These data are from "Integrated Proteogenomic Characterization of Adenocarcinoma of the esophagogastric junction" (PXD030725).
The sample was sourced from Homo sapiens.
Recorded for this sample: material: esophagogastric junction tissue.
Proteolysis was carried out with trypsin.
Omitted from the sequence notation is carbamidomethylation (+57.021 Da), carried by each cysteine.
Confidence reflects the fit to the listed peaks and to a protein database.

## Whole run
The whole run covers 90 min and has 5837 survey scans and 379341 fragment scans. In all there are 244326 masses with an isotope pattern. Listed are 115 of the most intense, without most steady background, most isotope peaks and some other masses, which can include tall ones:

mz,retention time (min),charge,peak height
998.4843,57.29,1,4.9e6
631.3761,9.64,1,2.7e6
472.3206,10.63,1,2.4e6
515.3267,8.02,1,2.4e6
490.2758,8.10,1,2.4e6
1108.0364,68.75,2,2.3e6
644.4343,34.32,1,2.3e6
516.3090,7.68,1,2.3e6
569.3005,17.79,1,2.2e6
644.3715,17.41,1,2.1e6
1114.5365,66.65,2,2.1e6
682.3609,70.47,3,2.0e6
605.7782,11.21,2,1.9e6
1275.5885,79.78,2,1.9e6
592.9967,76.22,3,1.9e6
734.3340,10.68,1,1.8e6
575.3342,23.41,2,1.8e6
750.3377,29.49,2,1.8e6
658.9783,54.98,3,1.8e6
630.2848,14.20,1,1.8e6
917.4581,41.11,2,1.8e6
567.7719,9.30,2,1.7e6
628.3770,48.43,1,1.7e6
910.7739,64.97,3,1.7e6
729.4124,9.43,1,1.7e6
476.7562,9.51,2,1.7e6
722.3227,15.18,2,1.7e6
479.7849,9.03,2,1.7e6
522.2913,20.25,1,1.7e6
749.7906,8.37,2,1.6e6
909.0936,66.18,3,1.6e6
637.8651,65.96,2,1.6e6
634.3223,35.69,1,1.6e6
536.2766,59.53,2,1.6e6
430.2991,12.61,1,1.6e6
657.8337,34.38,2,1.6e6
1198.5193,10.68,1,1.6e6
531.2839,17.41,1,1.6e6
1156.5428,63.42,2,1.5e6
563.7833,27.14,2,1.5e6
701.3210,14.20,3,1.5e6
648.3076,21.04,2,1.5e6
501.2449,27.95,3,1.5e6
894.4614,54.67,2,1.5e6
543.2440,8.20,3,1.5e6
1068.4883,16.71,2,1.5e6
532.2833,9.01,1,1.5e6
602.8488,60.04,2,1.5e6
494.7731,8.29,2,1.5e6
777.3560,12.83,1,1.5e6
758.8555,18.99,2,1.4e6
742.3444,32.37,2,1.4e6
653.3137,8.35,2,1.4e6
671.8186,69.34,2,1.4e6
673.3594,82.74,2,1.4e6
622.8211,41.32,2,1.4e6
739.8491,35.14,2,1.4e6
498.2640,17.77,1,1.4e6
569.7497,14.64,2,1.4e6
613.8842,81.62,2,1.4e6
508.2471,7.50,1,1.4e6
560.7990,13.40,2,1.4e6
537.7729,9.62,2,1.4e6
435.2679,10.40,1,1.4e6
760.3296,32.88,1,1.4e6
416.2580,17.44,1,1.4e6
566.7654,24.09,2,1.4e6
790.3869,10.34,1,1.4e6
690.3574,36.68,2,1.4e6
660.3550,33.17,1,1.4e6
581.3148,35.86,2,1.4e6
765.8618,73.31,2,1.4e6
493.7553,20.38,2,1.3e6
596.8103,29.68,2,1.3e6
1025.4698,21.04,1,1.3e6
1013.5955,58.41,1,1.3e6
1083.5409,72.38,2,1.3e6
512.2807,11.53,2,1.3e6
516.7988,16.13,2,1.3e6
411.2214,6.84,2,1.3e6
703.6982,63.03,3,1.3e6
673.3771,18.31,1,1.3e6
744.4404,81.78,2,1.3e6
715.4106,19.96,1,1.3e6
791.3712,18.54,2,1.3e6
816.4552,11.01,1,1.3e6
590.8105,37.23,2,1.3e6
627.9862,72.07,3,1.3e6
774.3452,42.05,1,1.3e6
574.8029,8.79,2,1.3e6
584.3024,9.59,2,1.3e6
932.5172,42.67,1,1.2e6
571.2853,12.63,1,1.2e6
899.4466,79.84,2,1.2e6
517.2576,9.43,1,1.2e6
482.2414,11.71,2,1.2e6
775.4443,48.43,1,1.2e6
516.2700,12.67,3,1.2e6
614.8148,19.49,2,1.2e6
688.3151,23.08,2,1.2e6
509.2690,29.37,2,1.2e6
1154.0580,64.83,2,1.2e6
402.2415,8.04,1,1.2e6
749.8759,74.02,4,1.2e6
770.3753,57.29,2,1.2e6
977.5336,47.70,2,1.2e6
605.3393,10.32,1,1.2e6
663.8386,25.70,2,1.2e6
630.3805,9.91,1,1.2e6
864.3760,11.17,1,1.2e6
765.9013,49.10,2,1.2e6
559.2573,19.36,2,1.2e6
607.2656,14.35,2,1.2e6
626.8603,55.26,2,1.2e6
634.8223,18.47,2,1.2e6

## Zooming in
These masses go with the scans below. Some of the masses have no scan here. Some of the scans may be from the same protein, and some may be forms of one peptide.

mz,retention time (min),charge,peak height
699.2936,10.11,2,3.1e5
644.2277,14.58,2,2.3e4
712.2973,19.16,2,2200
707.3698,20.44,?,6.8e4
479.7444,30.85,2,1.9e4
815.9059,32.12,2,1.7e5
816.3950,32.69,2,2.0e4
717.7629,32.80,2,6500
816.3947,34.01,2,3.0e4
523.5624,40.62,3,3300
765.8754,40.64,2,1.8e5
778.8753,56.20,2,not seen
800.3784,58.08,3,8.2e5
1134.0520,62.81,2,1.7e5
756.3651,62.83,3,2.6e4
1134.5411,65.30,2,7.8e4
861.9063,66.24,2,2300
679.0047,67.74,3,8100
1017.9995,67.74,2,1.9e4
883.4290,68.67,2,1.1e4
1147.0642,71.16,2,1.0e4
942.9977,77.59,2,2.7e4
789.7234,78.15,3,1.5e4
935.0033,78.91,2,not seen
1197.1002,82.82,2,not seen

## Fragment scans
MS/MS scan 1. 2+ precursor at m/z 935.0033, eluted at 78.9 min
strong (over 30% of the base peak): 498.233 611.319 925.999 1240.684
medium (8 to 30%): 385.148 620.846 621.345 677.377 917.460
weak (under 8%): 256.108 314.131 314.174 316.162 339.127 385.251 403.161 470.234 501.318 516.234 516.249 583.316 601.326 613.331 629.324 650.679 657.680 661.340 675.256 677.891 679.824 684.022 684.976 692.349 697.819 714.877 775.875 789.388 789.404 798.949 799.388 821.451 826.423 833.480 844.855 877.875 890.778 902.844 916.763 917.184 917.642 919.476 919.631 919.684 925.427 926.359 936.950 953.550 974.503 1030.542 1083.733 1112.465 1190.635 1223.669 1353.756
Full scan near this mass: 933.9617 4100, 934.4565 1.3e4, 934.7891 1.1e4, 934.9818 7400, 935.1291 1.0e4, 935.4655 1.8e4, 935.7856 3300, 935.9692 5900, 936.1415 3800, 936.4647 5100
Peak annotations: {"y4": 501.318, "y5": 661.340, "y6": 789.404, "y7": 917.460, "y8": 1030.542, "y10": 1240.684, "y10(2+)": 620.846, "y11": 1353.756, "y11(2+)": 677.377, "b3": 403.161, "b4": 516.249, "b5": 629.324, "y10-17": 1223.669, "b2-18": 256.108, "b3-18": 385.148, "b4-18": 498.233, "b5-18": 611.319, "b7-18": 821.451, "b10-18": 1190.635, "precursor-18(2+)": 925.999, "y10(2+) M+1": 621.345}
Candidates, best first:
#1 W(+15.99)AELLPLLQQCQVVR | fair, 70%

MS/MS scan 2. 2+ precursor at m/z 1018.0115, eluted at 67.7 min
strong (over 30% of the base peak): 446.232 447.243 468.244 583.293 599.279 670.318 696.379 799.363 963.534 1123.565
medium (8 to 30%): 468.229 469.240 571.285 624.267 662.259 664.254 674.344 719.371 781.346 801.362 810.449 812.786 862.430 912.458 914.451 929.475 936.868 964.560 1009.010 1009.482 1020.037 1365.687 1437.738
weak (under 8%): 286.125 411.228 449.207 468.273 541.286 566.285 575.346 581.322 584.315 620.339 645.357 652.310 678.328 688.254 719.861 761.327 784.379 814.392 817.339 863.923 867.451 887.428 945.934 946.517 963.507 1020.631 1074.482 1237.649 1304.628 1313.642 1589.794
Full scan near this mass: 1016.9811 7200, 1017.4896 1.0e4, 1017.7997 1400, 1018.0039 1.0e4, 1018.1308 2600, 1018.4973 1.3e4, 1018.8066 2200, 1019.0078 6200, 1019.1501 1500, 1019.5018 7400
Peak annotations: {"y4": 446.232, "y5": 583.293, "y6": 696.379, "y9": 963.534, "y10": 1123.565, "y12": 1365.687, "y14(2+)": 784.379, "y16(2+)": 862.430, "b4": 411.228, "b5": 468.244, "b6": 599.279, "b7": 670.318, "b8": 799.363, "b9": 912.458, "b15": 1589.794, "b17(2+)": 887.428, "y9-17": 946.517, "y12-18(2+)": 674.344, "b7-18": 652.310, "b8-18": 781.346, "a6": 571.285, "precursor-18(2+)": 1009.010, "precursor-17(2+)": 1009.482}
Candidates, best first:
#1 (+26.02)-LGDVGMAELCPGLLHPSSR | good, 90%

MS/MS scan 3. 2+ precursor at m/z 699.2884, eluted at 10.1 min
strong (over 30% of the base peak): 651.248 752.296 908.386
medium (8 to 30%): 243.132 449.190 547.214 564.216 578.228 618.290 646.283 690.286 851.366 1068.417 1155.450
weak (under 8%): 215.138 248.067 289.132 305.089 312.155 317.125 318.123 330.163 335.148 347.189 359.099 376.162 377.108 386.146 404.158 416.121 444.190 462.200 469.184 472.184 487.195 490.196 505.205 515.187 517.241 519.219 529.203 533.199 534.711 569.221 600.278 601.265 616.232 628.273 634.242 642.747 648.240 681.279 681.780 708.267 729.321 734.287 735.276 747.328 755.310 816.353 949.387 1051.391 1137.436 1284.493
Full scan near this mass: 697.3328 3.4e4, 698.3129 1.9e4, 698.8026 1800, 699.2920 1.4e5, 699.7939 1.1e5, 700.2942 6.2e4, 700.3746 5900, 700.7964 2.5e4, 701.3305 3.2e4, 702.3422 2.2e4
Peak annotations: {"y2": 335.148, "y3": 449.190, "y4": 564.216, "y5": 651.248, "y6": 752.296, "y7": 851.366, "y8": 908.386, "y9": 1068.417, "y9(2+)": 534.711, "y10": 1155.450, "y10(2+)": 578.228, "y11": 1284.493, "y11(2+)": 642.747, "b2": 243.132, "b3": 330.163, "b4": 490.196, "b5": 547.214, "b6": 646.283, "b7": 747.328, "b9": 949.387, "y2-17": 318.123, "y6-18": 734.287, "y6-17": 735.276, "y9-17": 1051.391, "y10-18": 1137.436, "y10-18(2+)": 569.221, "y11-17(2+)": 634.242, "b3-18": 312.155, "b4-18": 472.184, "b5-18": 529.203, "b6-18": 628.273, "b7-18": 729.321, "b8-18": 816.353, "a2": 215.138, "a4": 462.200, "a5": 519.219, "a6": 618.290, "precursor-18(2+)": 690.286, "internal-SC": 248.067, "internal-SCG": 305.089, "internal-CGV": 317.125, "internal-ESC-18": 359.099, "internal-ESC": 377.108, "internal-SCGV": 404.158}
Candidates, best first:
#1 LESCGVTSDNCR | firm, 99%

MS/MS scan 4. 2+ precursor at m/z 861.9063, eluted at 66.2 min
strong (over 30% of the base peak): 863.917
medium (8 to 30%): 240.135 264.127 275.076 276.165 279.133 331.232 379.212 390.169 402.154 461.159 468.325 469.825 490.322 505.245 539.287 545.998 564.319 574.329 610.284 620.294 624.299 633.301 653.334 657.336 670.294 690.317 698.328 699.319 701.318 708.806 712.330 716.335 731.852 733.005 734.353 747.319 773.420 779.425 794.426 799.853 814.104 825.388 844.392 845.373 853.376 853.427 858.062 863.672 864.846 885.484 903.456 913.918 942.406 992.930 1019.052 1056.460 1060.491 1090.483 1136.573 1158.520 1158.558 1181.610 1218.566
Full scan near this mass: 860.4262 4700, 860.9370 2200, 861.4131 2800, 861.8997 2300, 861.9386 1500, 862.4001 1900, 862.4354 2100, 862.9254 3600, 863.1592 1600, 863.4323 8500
Peak annotations: {"y5": 505.245, "y7": 633.301, "y8": 734.353, "b6": 716.335, "b9": 1090.483, "b11": 1218.566, "b5-17": 539.287, "b6-18": 698.328, "b6-17": 699.319, "precursor-17(2+)": 853.376}
Candidates, best first:
#1 LSLQNCCLTGAGCGVL | fair, 75%

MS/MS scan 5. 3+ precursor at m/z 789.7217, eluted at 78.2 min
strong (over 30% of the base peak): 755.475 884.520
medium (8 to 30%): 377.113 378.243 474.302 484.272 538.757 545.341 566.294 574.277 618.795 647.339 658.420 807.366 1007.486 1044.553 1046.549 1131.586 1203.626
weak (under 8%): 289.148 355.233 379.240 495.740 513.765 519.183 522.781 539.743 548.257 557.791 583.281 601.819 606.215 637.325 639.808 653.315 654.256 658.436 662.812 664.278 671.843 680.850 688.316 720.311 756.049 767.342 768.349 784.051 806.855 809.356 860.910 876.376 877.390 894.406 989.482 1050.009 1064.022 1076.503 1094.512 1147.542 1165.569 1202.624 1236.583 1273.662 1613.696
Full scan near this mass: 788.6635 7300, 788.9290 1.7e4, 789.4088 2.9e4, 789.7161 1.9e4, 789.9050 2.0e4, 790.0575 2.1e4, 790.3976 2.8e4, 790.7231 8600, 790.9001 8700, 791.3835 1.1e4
Peak annotations: {"y4": 474.302, "y5": 545.341, "y6": 658.420, "y7": 755.475, "y7(2+)": 378.243, "y8": 884.520, "y9": 1044.553, "y9(2+)": 522.781, "y10": 1131.586, "y10(2+)": 566.294, "y11": 1202.624, "y11(2+)": 601.819, "y12": 1273.662, "y12(2+)": 637.325, "y13(2+)": 680.850, "y16(2+)": 860.910, "b3": 355.233, "b4": 484.272, "b5": 647.339, "b6": 807.366, "b7": 894.406, "b8": 1007.486, "b9": 1094.512, "b10": 1165.569, "b11": 1236.583, "y9-18(2+)": 513.765, "y10-17(2+)": 557.791, "y13-18(2+)": 671.843, "b7-18": 876.376, "b7-17": 877.390, "b8-18": 989.482, "b9-18": 1076.503, "b10-18": 1147.542, "precursor-17(3+)": 784.051, "internal-SCE": 377.113}
Candidates, best first:
#1 LQLEYCSLSAASCEPLASVLR | firm, 99%

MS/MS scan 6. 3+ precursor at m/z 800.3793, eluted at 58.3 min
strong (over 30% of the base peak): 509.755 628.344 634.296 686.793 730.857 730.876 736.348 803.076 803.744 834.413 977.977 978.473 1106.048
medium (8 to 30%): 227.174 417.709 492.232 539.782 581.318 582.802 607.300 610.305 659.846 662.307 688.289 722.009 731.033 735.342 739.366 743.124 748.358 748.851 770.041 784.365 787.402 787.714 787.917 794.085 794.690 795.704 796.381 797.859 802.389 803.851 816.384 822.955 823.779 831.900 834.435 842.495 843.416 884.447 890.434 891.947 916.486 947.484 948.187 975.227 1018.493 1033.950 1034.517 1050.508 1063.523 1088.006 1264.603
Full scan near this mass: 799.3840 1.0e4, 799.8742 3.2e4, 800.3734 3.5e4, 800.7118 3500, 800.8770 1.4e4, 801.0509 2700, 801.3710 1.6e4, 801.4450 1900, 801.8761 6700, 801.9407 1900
Peak annotations: {"y8": 890.434, "y9": 1018.493, "y9(2+)": 509.755, "y16(2+)": 891.947, "y18(2+)": 977.977, "y19(2+)": 1034.517, "b12(2+)": 634.296, "y7-17": 816.384, "y18(2+) M+1": 978.473}
Candidates, best first:
#1 SNELGDVGVHCVLQGLQTPSCK via the M+1 peak | speculative, 20%
#2 SN(+0.98)ELGDVGVHCVLQGLQTPSCK | speculative, 15%
A deamidated peptide is hard to tell from a heavier isotope of the unmodified one.

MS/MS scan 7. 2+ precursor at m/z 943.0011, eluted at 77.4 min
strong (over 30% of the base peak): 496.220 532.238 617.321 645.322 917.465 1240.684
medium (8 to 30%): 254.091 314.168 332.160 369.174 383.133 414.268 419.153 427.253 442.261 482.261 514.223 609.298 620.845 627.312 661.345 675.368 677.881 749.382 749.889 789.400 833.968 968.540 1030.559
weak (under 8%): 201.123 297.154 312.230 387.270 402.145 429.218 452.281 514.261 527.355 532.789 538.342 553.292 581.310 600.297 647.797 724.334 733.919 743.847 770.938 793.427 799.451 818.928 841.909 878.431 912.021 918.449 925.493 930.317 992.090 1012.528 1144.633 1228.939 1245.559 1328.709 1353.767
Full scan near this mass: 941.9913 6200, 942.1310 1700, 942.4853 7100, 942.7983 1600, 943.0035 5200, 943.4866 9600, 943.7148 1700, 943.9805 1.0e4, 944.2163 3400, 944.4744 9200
Peak annotations: {"y5": 661.345, "y6": 789.400, "y7": 917.465, "y8": 1030.559, "y10": 1240.684, "y10(2+)": 620.845, "y11": 1353.767, "y12(2+)": 733.919, "y14(2+)": 833.968, "b3": 419.153, "b4": 532.238, "b5": 645.322, "b8": 968.540, "b4-18": 514.223, "b5-18": 627.312, "internal-AEL": 314.168, "internal-AELL": 427.253}
Candidates, best first:
#1 W(+31.99)AELLPLLQQCQVVR | good, 90%

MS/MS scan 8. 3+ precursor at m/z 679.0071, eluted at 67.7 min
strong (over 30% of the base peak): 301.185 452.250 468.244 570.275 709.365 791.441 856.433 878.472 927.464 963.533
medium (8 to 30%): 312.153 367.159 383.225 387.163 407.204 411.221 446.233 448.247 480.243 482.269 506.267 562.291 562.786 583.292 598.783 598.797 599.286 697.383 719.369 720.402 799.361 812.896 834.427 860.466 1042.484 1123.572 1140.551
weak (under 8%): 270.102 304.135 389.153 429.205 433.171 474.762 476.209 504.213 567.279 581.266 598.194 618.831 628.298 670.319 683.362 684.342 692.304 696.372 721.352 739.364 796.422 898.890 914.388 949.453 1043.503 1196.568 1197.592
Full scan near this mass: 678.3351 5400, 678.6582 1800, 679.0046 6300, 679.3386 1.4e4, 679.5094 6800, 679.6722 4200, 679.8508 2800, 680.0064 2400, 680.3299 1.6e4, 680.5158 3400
The same neutral mass as scan 2, in a different charge state and at about the same time. The peaks in common include that scan's b6, b7, b8, y4, y5, y6, y9 and y10.
Peak annotations: {"y4": 446.233, "y5": 583.292, "y6": 696.372, "y9": 963.533, "y9(2+)": 482.269, "y10": 1123.572, "y10(2+)": 562.291, "y11(2+)": 618.831, "y15(2+)": 812.896, "b3": 312.153, "b4": 411.221, "b5": 468.244, "b6": 599.286, "b7": 670.319, "b8": 799.361, "y4-17": 429.205, "y7-18": 791.441, "b6-18": 581.266, "a4": 383.225}
Candidates, best first:
#1 (+26.02)-LGDVGMAELCPGLLHPSSR | good, 90%

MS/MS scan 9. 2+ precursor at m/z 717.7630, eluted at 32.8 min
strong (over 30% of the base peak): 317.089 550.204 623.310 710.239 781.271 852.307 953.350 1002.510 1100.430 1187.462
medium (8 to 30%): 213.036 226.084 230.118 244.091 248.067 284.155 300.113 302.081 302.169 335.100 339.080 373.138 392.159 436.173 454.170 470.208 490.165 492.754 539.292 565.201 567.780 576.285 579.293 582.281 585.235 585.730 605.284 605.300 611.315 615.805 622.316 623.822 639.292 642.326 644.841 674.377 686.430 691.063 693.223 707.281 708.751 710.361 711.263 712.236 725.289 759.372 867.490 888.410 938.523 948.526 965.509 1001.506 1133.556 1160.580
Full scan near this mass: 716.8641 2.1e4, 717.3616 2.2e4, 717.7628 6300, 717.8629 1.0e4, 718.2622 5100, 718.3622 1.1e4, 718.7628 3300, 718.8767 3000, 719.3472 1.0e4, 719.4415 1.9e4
Peak annotations: {"y4": 550.204, "y5": 710.239, "y6": 781.271, "y7": 852.307, "y8": 953.350, "y9": 1100.430, "y10": 1187.462, "b2": 248.067, "b3": 335.100, "b7": 725.289, "y10-18(2+)": 585.235, "b3-18": 317.089, "b5-18": 565.201, "b7-18": 707.281, "precursor-18(2+)": 708.751}
Candidates, best first:
#1 SCSFTAACCSHF | firm, 99%

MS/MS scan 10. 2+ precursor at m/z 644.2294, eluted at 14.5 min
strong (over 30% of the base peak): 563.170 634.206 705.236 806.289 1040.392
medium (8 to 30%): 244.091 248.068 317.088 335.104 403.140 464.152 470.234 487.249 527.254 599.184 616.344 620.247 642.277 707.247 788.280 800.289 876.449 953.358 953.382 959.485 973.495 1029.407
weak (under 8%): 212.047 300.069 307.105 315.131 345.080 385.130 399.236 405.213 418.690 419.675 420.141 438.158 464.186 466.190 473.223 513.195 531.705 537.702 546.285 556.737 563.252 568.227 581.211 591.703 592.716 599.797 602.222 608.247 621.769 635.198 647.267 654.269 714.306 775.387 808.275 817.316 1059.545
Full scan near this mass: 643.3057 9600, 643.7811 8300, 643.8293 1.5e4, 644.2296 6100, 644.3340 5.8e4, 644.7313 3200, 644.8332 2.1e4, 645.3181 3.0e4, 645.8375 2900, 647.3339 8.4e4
Relative to scan 9, this peptide measures about 147.07 Da lighter. The peaks in common include that scan's b2 and b3. Moved by the same mass: that scan's y4 to 403.140 (y3 here), y5 to 563.170 (y4 here), y6 to 634.206 (y5 here), y7 to 705.236 (y6 here), y8 to 806.289 (y7 here).
Peak annotations: {"y3": 403.140, "y4": 563.170, "y5": 634.206, "y6": 705.236, "y7": 806.289, "y8": 953.358, "y9": 1040.392, "b2": 248.068, "b3": 335.104, "y3-18": 385.130, "y7-18": 788.280, "y10-18(2+)": 591.703, "b3-18": 317.088, "b4-18": 464.152, "a3": 307.105}
Candidates, best first:
#1 SCSFTAACCSH | firm, 99%

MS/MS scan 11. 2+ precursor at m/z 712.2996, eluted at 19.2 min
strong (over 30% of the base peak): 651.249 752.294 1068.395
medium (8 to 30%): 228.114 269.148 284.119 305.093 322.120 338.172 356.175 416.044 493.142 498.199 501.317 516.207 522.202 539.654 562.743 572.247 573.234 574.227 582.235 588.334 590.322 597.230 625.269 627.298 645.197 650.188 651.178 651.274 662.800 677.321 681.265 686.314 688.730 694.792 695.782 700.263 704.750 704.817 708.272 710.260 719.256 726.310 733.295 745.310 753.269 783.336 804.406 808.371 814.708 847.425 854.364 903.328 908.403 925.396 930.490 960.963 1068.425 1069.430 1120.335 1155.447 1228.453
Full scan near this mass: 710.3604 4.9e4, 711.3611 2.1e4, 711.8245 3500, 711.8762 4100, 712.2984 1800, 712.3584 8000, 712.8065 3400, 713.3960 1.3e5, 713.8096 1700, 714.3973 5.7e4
Compared with scan 3, this peptide measures about 26.02 Da heavier. The peaks in common include that scan's y5, y6, y8, y9 and y10. Shifted by that mass: scan 3's b2 to 269.148, b4 to 516.207, b5 to 573.234.
Peak annotations: {"y5": 651.249, "y6": 752.294, "y8": 908.403, "y9": 1068.425, "y10": 1155.447, "b2": 269.148, "b3": 356.175, "b4": 516.207, "b5": 573.234, "b3-18": 338.172, "b4-18": 498.199, "y9 M+1": 1069.430}
Candidates, best first:
#1 (+26.02)-LESCGVTSDNCR | good, 90%

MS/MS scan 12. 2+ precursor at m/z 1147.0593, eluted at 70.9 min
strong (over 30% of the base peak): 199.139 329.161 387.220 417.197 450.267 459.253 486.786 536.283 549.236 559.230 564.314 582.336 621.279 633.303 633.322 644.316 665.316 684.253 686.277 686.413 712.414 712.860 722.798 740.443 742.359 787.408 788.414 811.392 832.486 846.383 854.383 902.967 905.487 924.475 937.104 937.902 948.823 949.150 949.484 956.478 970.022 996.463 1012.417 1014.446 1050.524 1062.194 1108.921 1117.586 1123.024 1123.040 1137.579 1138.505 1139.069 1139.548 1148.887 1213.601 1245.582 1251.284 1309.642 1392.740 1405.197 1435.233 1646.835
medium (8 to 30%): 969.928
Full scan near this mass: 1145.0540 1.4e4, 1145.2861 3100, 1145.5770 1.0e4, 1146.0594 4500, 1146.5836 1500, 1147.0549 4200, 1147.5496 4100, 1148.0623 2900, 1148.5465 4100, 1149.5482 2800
Peak annotations: {"y8": 832.486, "b5": 582.336, "b6": 742.359, "y4-17": 459.253, "b4-18": 450.267, "b5-18": 564.314}
Candidates, best first:
#1 (+26.02)-LSLQNCCLTGAGCGVLSSTLR | tentative, 40%

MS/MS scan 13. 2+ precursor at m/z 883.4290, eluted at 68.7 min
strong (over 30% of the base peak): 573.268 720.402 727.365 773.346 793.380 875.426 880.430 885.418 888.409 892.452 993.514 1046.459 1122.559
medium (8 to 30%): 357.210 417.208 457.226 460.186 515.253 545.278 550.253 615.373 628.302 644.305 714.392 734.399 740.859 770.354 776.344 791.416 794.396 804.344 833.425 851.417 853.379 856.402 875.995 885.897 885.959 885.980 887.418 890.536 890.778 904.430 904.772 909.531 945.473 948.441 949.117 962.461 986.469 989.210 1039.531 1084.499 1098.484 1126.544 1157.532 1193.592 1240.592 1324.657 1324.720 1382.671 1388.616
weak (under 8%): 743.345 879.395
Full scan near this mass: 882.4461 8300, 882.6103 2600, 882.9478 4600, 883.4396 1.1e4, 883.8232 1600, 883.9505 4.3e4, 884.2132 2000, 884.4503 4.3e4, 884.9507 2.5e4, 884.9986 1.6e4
Peak annotations: {"y7": 720.402, "y8": 880.430, "y9": 993.514, "y10": 1122.559, "y11": 1193.592, "y14(2+)": 740.859, "b6": 573.268, "b7": 644.305, "b8": 773.346, "b10": 1046.459}
Candidates, best first:
#1 LGDVGMAELCPGLLHPS | good, 90%

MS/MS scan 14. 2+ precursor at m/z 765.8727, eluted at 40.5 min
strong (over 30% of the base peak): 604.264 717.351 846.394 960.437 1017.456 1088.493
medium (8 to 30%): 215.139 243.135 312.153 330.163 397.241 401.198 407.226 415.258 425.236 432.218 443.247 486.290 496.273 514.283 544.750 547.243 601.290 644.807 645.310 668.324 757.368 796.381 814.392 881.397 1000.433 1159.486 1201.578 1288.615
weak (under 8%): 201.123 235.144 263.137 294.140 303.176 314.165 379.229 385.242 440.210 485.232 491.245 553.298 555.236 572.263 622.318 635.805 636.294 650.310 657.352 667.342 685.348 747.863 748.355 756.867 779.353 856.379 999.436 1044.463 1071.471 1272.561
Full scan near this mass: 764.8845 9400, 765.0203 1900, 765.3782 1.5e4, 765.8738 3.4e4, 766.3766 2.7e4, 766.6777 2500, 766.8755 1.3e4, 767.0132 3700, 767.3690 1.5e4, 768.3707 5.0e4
Peak annotations: {"y3": 303.176, "y4": 432.218, "y5": 547.243, "y6": 604.264, "y7": 717.351, "y8": 846.394, "y9": 960.437, "y10": 1017.456, "y11": 1088.493, "y11(2+)": 544.750, "y12": 1201.578, "y12(2+)": 601.290, "y13": 1288.615, "y13(2+)": 644.807, "b2": 243.135, "b3": 330.163, "b4": 443.247, "b5": 514.283, "b7": 685.348, "b8": 814.392, "y10-18": 999.436, "y10-17": 1000.433, "y11-17": 1071.471, "y13-18(2+)": 635.805, "y13-17(2+)": 636.294, "b3-18": 312.153, "b4-18": 425.236, "b5-18": 496.273, "b6-18": 553.298, "b7-18": 667.342, "b7-17": 668.324, "b8-18": 796.381, "a2": 215.139, "a5": 486.290, "a7": 657.352, "precursor-18(2+)": 756.867, "internal-LS": 201.123, "internal-LSLA": 385.242, "y13(2+) M+1": 645.310}
Candidates, best first:
#1 ELSLAGNELGDEGAR | firm, 99%

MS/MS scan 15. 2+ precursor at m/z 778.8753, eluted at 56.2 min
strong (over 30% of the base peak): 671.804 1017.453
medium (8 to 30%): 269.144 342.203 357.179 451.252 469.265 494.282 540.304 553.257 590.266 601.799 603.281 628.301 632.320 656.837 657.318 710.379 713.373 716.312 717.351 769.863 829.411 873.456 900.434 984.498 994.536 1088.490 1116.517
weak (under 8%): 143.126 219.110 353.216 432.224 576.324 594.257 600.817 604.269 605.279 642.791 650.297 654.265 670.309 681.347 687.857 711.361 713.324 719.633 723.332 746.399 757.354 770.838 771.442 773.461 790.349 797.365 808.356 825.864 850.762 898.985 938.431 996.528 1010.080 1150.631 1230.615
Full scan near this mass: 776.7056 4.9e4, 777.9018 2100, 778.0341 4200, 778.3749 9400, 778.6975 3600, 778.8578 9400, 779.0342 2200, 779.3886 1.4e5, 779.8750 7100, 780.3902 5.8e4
Relative to scan 14, the neutral mass is about 26.01 Da heavier. Shared peaks include that scan's y4, y6, y7, y10 and y11. Shifted by that mass: that scan's b2 to 269.144, b7 to 711.361.
Peak annotations: {"y4": 432.224, "y6": 604.269, "y7": 717.351, "y10": 1017.453, "y11": 1088.490, "b2": 269.144, "b4": 469.265, "b5": 540.304, "b7": 711.361, "b4-18": 451.252, "precursor-18(2+)": 769.863, "internal-NEL": 357.179}
Candidates, best first:
#1 (+26.02)-ELSLAGNELGDEGAR | good, 85%

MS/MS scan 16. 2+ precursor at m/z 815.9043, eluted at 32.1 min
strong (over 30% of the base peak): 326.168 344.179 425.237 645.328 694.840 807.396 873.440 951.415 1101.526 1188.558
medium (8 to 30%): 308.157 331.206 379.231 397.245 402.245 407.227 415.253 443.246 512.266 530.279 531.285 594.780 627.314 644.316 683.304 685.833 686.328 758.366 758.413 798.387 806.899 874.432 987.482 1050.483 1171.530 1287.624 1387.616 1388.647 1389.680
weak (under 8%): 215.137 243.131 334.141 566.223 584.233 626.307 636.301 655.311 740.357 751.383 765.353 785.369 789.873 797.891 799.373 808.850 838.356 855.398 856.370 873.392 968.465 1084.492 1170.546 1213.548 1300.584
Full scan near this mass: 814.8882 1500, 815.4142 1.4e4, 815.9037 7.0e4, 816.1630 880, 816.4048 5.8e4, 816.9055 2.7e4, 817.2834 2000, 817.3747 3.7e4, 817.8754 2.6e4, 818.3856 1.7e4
Peak annotations: {"y3": 331.206, "y4": 402.245, "y5": 531.285, "y6": 645.328, "y7": 758.413, "y8": 873.440, "y9": 987.482, "y10": 1101.526, "y11": 1188.558, "y11(2+)": 594.780, "y12": 1287.624, "y13(2+)": 694.840, "y14(2+)": 751.383, "b2": 243.131, "b3": 344.179, "b4": 443.246, "b5": 530.279, "b6": 644.316, "b7": 758.366, "b8": 873.392, "b12": 1300.584, "y6-18": 627.314, "y10-17": 1084.492, "y11-18": 1170.546, "y11-17": 1171.530, "y13-18(2+)": 685.833, "y13-17(2+)": 686.328, "b3-18": 326.168, "b4-18": 425.237, "b5-18": 512.266, "b6-18": 626.307, "b7-18": 740.357, "b8-17": 856.370, "b9-18": 968.465, "a2": 215.137, "a4": 415.253, "precursor-18(2+)": 806.899, "precursor-17(2+)": 807.396}
Candidates, best first:
#1 ELTVSNNDINEAGVR | firm, 99%

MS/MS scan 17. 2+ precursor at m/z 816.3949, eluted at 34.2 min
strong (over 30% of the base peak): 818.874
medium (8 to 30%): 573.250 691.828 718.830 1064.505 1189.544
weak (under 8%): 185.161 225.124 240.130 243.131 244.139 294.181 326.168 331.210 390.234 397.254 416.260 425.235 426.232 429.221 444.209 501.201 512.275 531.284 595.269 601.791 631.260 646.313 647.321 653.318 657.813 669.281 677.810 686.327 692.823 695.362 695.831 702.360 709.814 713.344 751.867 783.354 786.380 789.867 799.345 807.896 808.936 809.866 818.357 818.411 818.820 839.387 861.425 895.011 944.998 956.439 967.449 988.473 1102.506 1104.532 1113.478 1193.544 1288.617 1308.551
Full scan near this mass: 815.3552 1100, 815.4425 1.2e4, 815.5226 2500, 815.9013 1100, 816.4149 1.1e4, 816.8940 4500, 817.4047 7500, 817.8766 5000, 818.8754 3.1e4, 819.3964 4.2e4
Compared with scan 16, the neutral mass is about 0.98 Da heavier. Shared peaks include that scan's b2, y3 and y5. Moved by the same mass, divided by the ion's charge: scan 16's y6 to 646.313, y9 to 988.473, y10 to 1102.506, y11 to 1189.544, y11(2+) to 595.269.
Peak annotations: {"y3": 331.210, "y5": 531.284, "y6": 646.313, "y9": 988.473, "y10": 1102.506, "y11": 1189.544, "y11(2+)": 595.269, "y12": 1288.617, "y14(2+)": 751.867, "b2": 243.131, "y13-18(2+)": 686.327, "b2-18": 225.124, "b3-18": 326.168, "b4-18": 425.235, "b5-18": 512.275, "precursor-17(2+)": 807.896}
Candidates, best first:
#1 ELTVSNNDIN(+0.98)EAGVR | good, 95%

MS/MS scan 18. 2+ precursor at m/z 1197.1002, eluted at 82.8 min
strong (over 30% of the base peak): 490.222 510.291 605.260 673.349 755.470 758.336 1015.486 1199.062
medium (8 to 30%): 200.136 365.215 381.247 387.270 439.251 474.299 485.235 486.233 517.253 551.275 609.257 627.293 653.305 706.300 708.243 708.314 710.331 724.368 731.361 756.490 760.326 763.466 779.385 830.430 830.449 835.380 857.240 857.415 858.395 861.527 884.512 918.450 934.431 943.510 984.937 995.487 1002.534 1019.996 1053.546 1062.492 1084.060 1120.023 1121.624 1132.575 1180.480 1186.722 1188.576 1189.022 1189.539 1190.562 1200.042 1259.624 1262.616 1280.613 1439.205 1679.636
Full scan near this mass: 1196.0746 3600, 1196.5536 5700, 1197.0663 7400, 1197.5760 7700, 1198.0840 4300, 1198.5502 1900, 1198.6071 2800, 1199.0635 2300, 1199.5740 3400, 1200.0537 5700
Peak annotations: {"y3": 387.270, "y4": 474.299, "y7": 755.470, "y8": 884.512, "b3": 381.247, "b4": 510.291, "b5": 673.349, "b8-18": 1015.486, "precursor-17(2+)": 1188.576}
Candidates, best first:
#1 (+26.02)-LQLEYCSLSAASCEPLASVLR | tentative, 40%

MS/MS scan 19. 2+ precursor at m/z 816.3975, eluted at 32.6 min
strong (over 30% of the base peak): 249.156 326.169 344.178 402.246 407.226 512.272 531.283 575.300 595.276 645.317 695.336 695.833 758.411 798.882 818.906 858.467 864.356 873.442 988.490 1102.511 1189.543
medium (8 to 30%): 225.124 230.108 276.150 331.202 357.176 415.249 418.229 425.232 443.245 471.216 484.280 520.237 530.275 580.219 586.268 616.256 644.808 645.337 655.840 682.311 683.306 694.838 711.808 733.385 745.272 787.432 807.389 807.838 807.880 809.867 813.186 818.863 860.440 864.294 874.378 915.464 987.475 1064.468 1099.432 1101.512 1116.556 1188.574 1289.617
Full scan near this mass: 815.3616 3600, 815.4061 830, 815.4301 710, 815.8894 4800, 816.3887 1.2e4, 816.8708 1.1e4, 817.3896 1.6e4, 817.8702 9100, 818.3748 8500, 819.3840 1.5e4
Same precursor as scan 17, but 2 min earlier. A modification may sit on another residue here, which would move the fragments between the two sites. The peaks in common include that scan's y3, y5, y10, y11 and y11(2+).
Peak annotations: {"y3": 331.202, "y4": 402.246, "y5": 531.283, "y6": 645.337, "y7": 758.411, "y8": 873.442, "y10": 1102.511, "y11": 1189.543, "y11(2+)": 595.276, "y12(2+)": 644.808, "y13(2+)": 695.336, "b3": 344.178, "b4": 443.245, "b5": 530.275, "b6": 645.317, "b8": 874.378, "b9": 987.475, "b10": 1101.512, "y11-18(2+)": 586.268, "b2-18": 225.124, "b3-18": 326.169, "b4-18": 425.232, "b5-18": 512.272, "precursor-18(2+)": 807.389, "precursor-17(2+)": 807.880, "internal-INE": 357.176, "y13(2+) M+1": 695.833}
Candidates, best first:
#1 ELTVSN(+0.98)NDINEAGVR | fair, 80%
#2 ELTVSNN(+0.98)DINEAGVR | speculative, 20%
The doubt is over which residue is modified.

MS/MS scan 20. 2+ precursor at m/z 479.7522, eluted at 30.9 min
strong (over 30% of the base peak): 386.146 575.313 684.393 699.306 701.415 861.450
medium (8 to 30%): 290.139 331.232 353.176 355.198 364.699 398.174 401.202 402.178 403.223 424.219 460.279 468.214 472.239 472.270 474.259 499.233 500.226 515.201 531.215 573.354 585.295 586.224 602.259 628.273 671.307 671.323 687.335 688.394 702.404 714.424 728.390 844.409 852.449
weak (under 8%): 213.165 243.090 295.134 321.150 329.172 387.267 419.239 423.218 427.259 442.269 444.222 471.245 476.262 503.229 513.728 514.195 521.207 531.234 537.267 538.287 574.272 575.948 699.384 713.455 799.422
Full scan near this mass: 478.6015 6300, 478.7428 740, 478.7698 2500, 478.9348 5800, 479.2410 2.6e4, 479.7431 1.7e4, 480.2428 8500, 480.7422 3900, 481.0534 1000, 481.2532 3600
Peak annotations: {"y3": 331.232, "y4": 460.279, "y5": 573.354, "y6": 701.415, "y7": 861.450, "b3": 386.146, "b4": 499.233, "b5": 628.273, "b6": 699.306, "y4-18": 442.269, "y6-17": 684.393, "y7-17": 844.409, "precursor-17(2+)": 471.245, "internal-CQL": 402.178}
Candidates, best first:
#1 PCQLEALK | firm, 99%

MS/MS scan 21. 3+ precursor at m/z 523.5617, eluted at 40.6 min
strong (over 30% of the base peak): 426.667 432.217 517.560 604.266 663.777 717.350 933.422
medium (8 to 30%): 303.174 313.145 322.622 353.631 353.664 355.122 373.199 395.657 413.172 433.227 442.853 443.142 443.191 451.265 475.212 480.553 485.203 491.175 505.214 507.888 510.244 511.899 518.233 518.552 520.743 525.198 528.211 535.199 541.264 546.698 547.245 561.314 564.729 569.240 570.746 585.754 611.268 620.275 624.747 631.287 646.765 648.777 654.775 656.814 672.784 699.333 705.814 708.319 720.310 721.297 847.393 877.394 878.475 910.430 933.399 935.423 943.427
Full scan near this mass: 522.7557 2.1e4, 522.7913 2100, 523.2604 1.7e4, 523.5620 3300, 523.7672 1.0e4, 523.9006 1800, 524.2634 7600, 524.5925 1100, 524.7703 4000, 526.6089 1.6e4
Compared with scan 14, this peptide measures about 37.93 Da heavier. The peaks in common include that scan's y3, y4, y5, y6 and y7. Shifted by that mass, divided by the ion's charge: scan 14's y13(2+) to 663.777.
Peak annotations: {"y3": 303.174, "y4": 432.217, "y5": 547.245, "y6": 604.266, "y7": 717.350, "y10(2+)": 528.211, "y12(2+)": 620.275, "y13(2+)": 663.777, "y13(3+)": 442.853, "y14(3+)": 480.553, "y7-18": 699.333, "y9-17(2+)": 491.175, "y12-18(2+)": 611.268, "y13-18(2+)": 654.775, "precursor-18(3+)": 517.560, "y13(3+) M+1": 443.191}
Candidates, best first:
#1 ELSLAGNELGDEGAR with a calcium ion in place of two protons (+37.947 Da); the site is not settled | good, 90%

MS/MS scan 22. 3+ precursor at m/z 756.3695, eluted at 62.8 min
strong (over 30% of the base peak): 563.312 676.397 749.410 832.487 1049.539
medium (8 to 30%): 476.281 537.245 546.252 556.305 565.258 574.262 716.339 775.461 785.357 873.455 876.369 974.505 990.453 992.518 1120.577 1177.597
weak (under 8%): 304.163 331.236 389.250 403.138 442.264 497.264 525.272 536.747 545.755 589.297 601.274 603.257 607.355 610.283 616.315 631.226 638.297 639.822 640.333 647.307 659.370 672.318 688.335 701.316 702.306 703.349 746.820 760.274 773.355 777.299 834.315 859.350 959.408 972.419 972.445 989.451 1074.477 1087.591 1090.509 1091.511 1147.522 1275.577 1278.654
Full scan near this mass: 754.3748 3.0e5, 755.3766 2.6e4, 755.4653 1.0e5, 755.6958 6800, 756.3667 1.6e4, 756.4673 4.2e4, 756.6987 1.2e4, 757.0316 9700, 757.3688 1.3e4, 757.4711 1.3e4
Peak annotations: {"y3": 389.250, "y4": 476.281, "y5": 563.312, "y6": 676.397, "y7": 775.461, "y8": 832.487, "y9": 992.518, "y10": 1049.539, "y10(2+)": 525.272, "y11": 1120.577, "y12": 1177.597, "y12(2+)": 589.297, "y13": 1278.654, "y13(2+)": 639.822, "b4": 442.264, "b5": 556.305, "b6": 716.339, "b7": 876.369, "b8": 989.451, "b9": 1090.509, "b10": 1147.522, "b12": 1275.577, "y6-17": 659.370, "y9-18": 974.505, "b7-17": 859.350, "b8-17": 972.419, "internal-QNC": 403.138}
Candidates, best first:
#1 LSLQNCCLTGAGCGVLSSTLR | firm, 99%

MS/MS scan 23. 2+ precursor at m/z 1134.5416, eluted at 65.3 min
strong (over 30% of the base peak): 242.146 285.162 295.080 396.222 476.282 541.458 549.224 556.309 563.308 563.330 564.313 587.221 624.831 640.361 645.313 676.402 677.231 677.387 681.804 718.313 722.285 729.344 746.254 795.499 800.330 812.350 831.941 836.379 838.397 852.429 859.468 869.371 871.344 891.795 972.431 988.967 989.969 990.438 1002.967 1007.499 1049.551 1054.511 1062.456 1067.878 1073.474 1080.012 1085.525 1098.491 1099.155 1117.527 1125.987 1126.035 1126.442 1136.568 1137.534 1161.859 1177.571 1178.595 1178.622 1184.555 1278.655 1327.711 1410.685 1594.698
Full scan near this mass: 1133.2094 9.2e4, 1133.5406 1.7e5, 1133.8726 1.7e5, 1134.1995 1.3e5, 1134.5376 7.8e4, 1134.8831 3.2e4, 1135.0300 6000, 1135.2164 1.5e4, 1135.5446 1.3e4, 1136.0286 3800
Peak annotations: {"y4": 476.282, "y5": 563.308, "y6": 676.402, "y10": 1049.551, "y13": 1278.655, "b5": 556.309, "b8-17": 972.431, "b9-17": 1073.474, "y5 M+1": 564.313}
Candidates, best first:
#1 LSLQNCCLTGAGCGVLSSTLR via the M+1 peak | tentative, 45%
#2 LSLQN(+0.98)CCLTGAGCGVLSSTLR | speculative, 20%

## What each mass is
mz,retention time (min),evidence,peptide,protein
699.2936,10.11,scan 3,LESCGVTSDNCR,RNH1
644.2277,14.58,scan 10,SCSFTAACCSH,RNH1
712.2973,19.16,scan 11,(+26.02)-LESCGVTSDNCR,RNH1
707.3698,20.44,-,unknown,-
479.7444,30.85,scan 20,PCQLEALK,RNH1
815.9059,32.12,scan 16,ELTVSNNDINEAGVR,RNH1
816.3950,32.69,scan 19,ELTVSN(+0.98)NDINEAGVR (site uncertain),RNH1
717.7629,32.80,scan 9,SCSFTAACCSHF,RNH1
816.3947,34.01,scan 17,ELTVSNNDIN(+0.98)EAGVR,RNH1
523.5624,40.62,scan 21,"ELSLAGNELGDEGAR and a calcium ion in place of two protons (+37.947 Da), position not fixed by the fragments",RNH1
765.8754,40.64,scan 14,ELSLAGNELGDEGAR,RNH1
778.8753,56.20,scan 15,(+26.02)-ELSLAGNELGDEGAR,RNH1
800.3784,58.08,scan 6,SNELGDVGVHCVLQGLQTPSCK via the M+1 peak (only a guess),"RNH1, if the peptide is right"
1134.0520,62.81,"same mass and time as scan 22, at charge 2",LSLQNCCLTGAGCGVLSSTLR,RNH1
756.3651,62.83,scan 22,LSLQNCCLTGAGCGVLSSTLR,RNH1
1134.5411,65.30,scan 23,LSLQNCCLTGAGCGVLSSTLR via the M+1 peak (only a guess),"RNH1, if the peptide is right"
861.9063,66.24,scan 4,LSLQNCCLTGAGCGVL (uncertain),"RNH1, if the peptide is right"
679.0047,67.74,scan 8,(+26.02)-LGDVGMAELCPGLLHPSSR,RNH1
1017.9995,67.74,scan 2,(+26.02)-LGDVGMAELCPGLLHPSSR,RNH1
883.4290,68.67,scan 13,LGDVGMAELCPGLLHPS,RNH1
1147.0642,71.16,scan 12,(+26.02)-LSLQNCCLTGAGCGVLSSTLR (only a guess),"RNH1, if the peptide is right"
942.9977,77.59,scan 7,W(+31.99)AELLPLLQQCQVVR,RNH1
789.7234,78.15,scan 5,LQLEYCSLSAASCEPLASVLR,RNH1
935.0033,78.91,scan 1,W(+15.99)AELLPLLQQCQVVR (uncertain),"RNH1, if the peptide is right"
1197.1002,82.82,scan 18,(+26.02)-LQLEYCSLSAASCEPLASVLR (only a guess),"RNH1, if the peptide is right"

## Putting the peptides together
- Scans 2, 3, 5, 7, 8, 9, 10, 11, 13, 14, 15, 16, 17, 19, 20, 21 and 22: 11 peptides of Ribonuclease inhibitor (RNH1, P13489). These scans cover residues 20-34, 90-110, 147-167, 174-188, 198-217, 239-257, 288-302 and 322-333 of its 461 residues. Scans 1, 4, 6, 12, 18 and 23 may belong here too.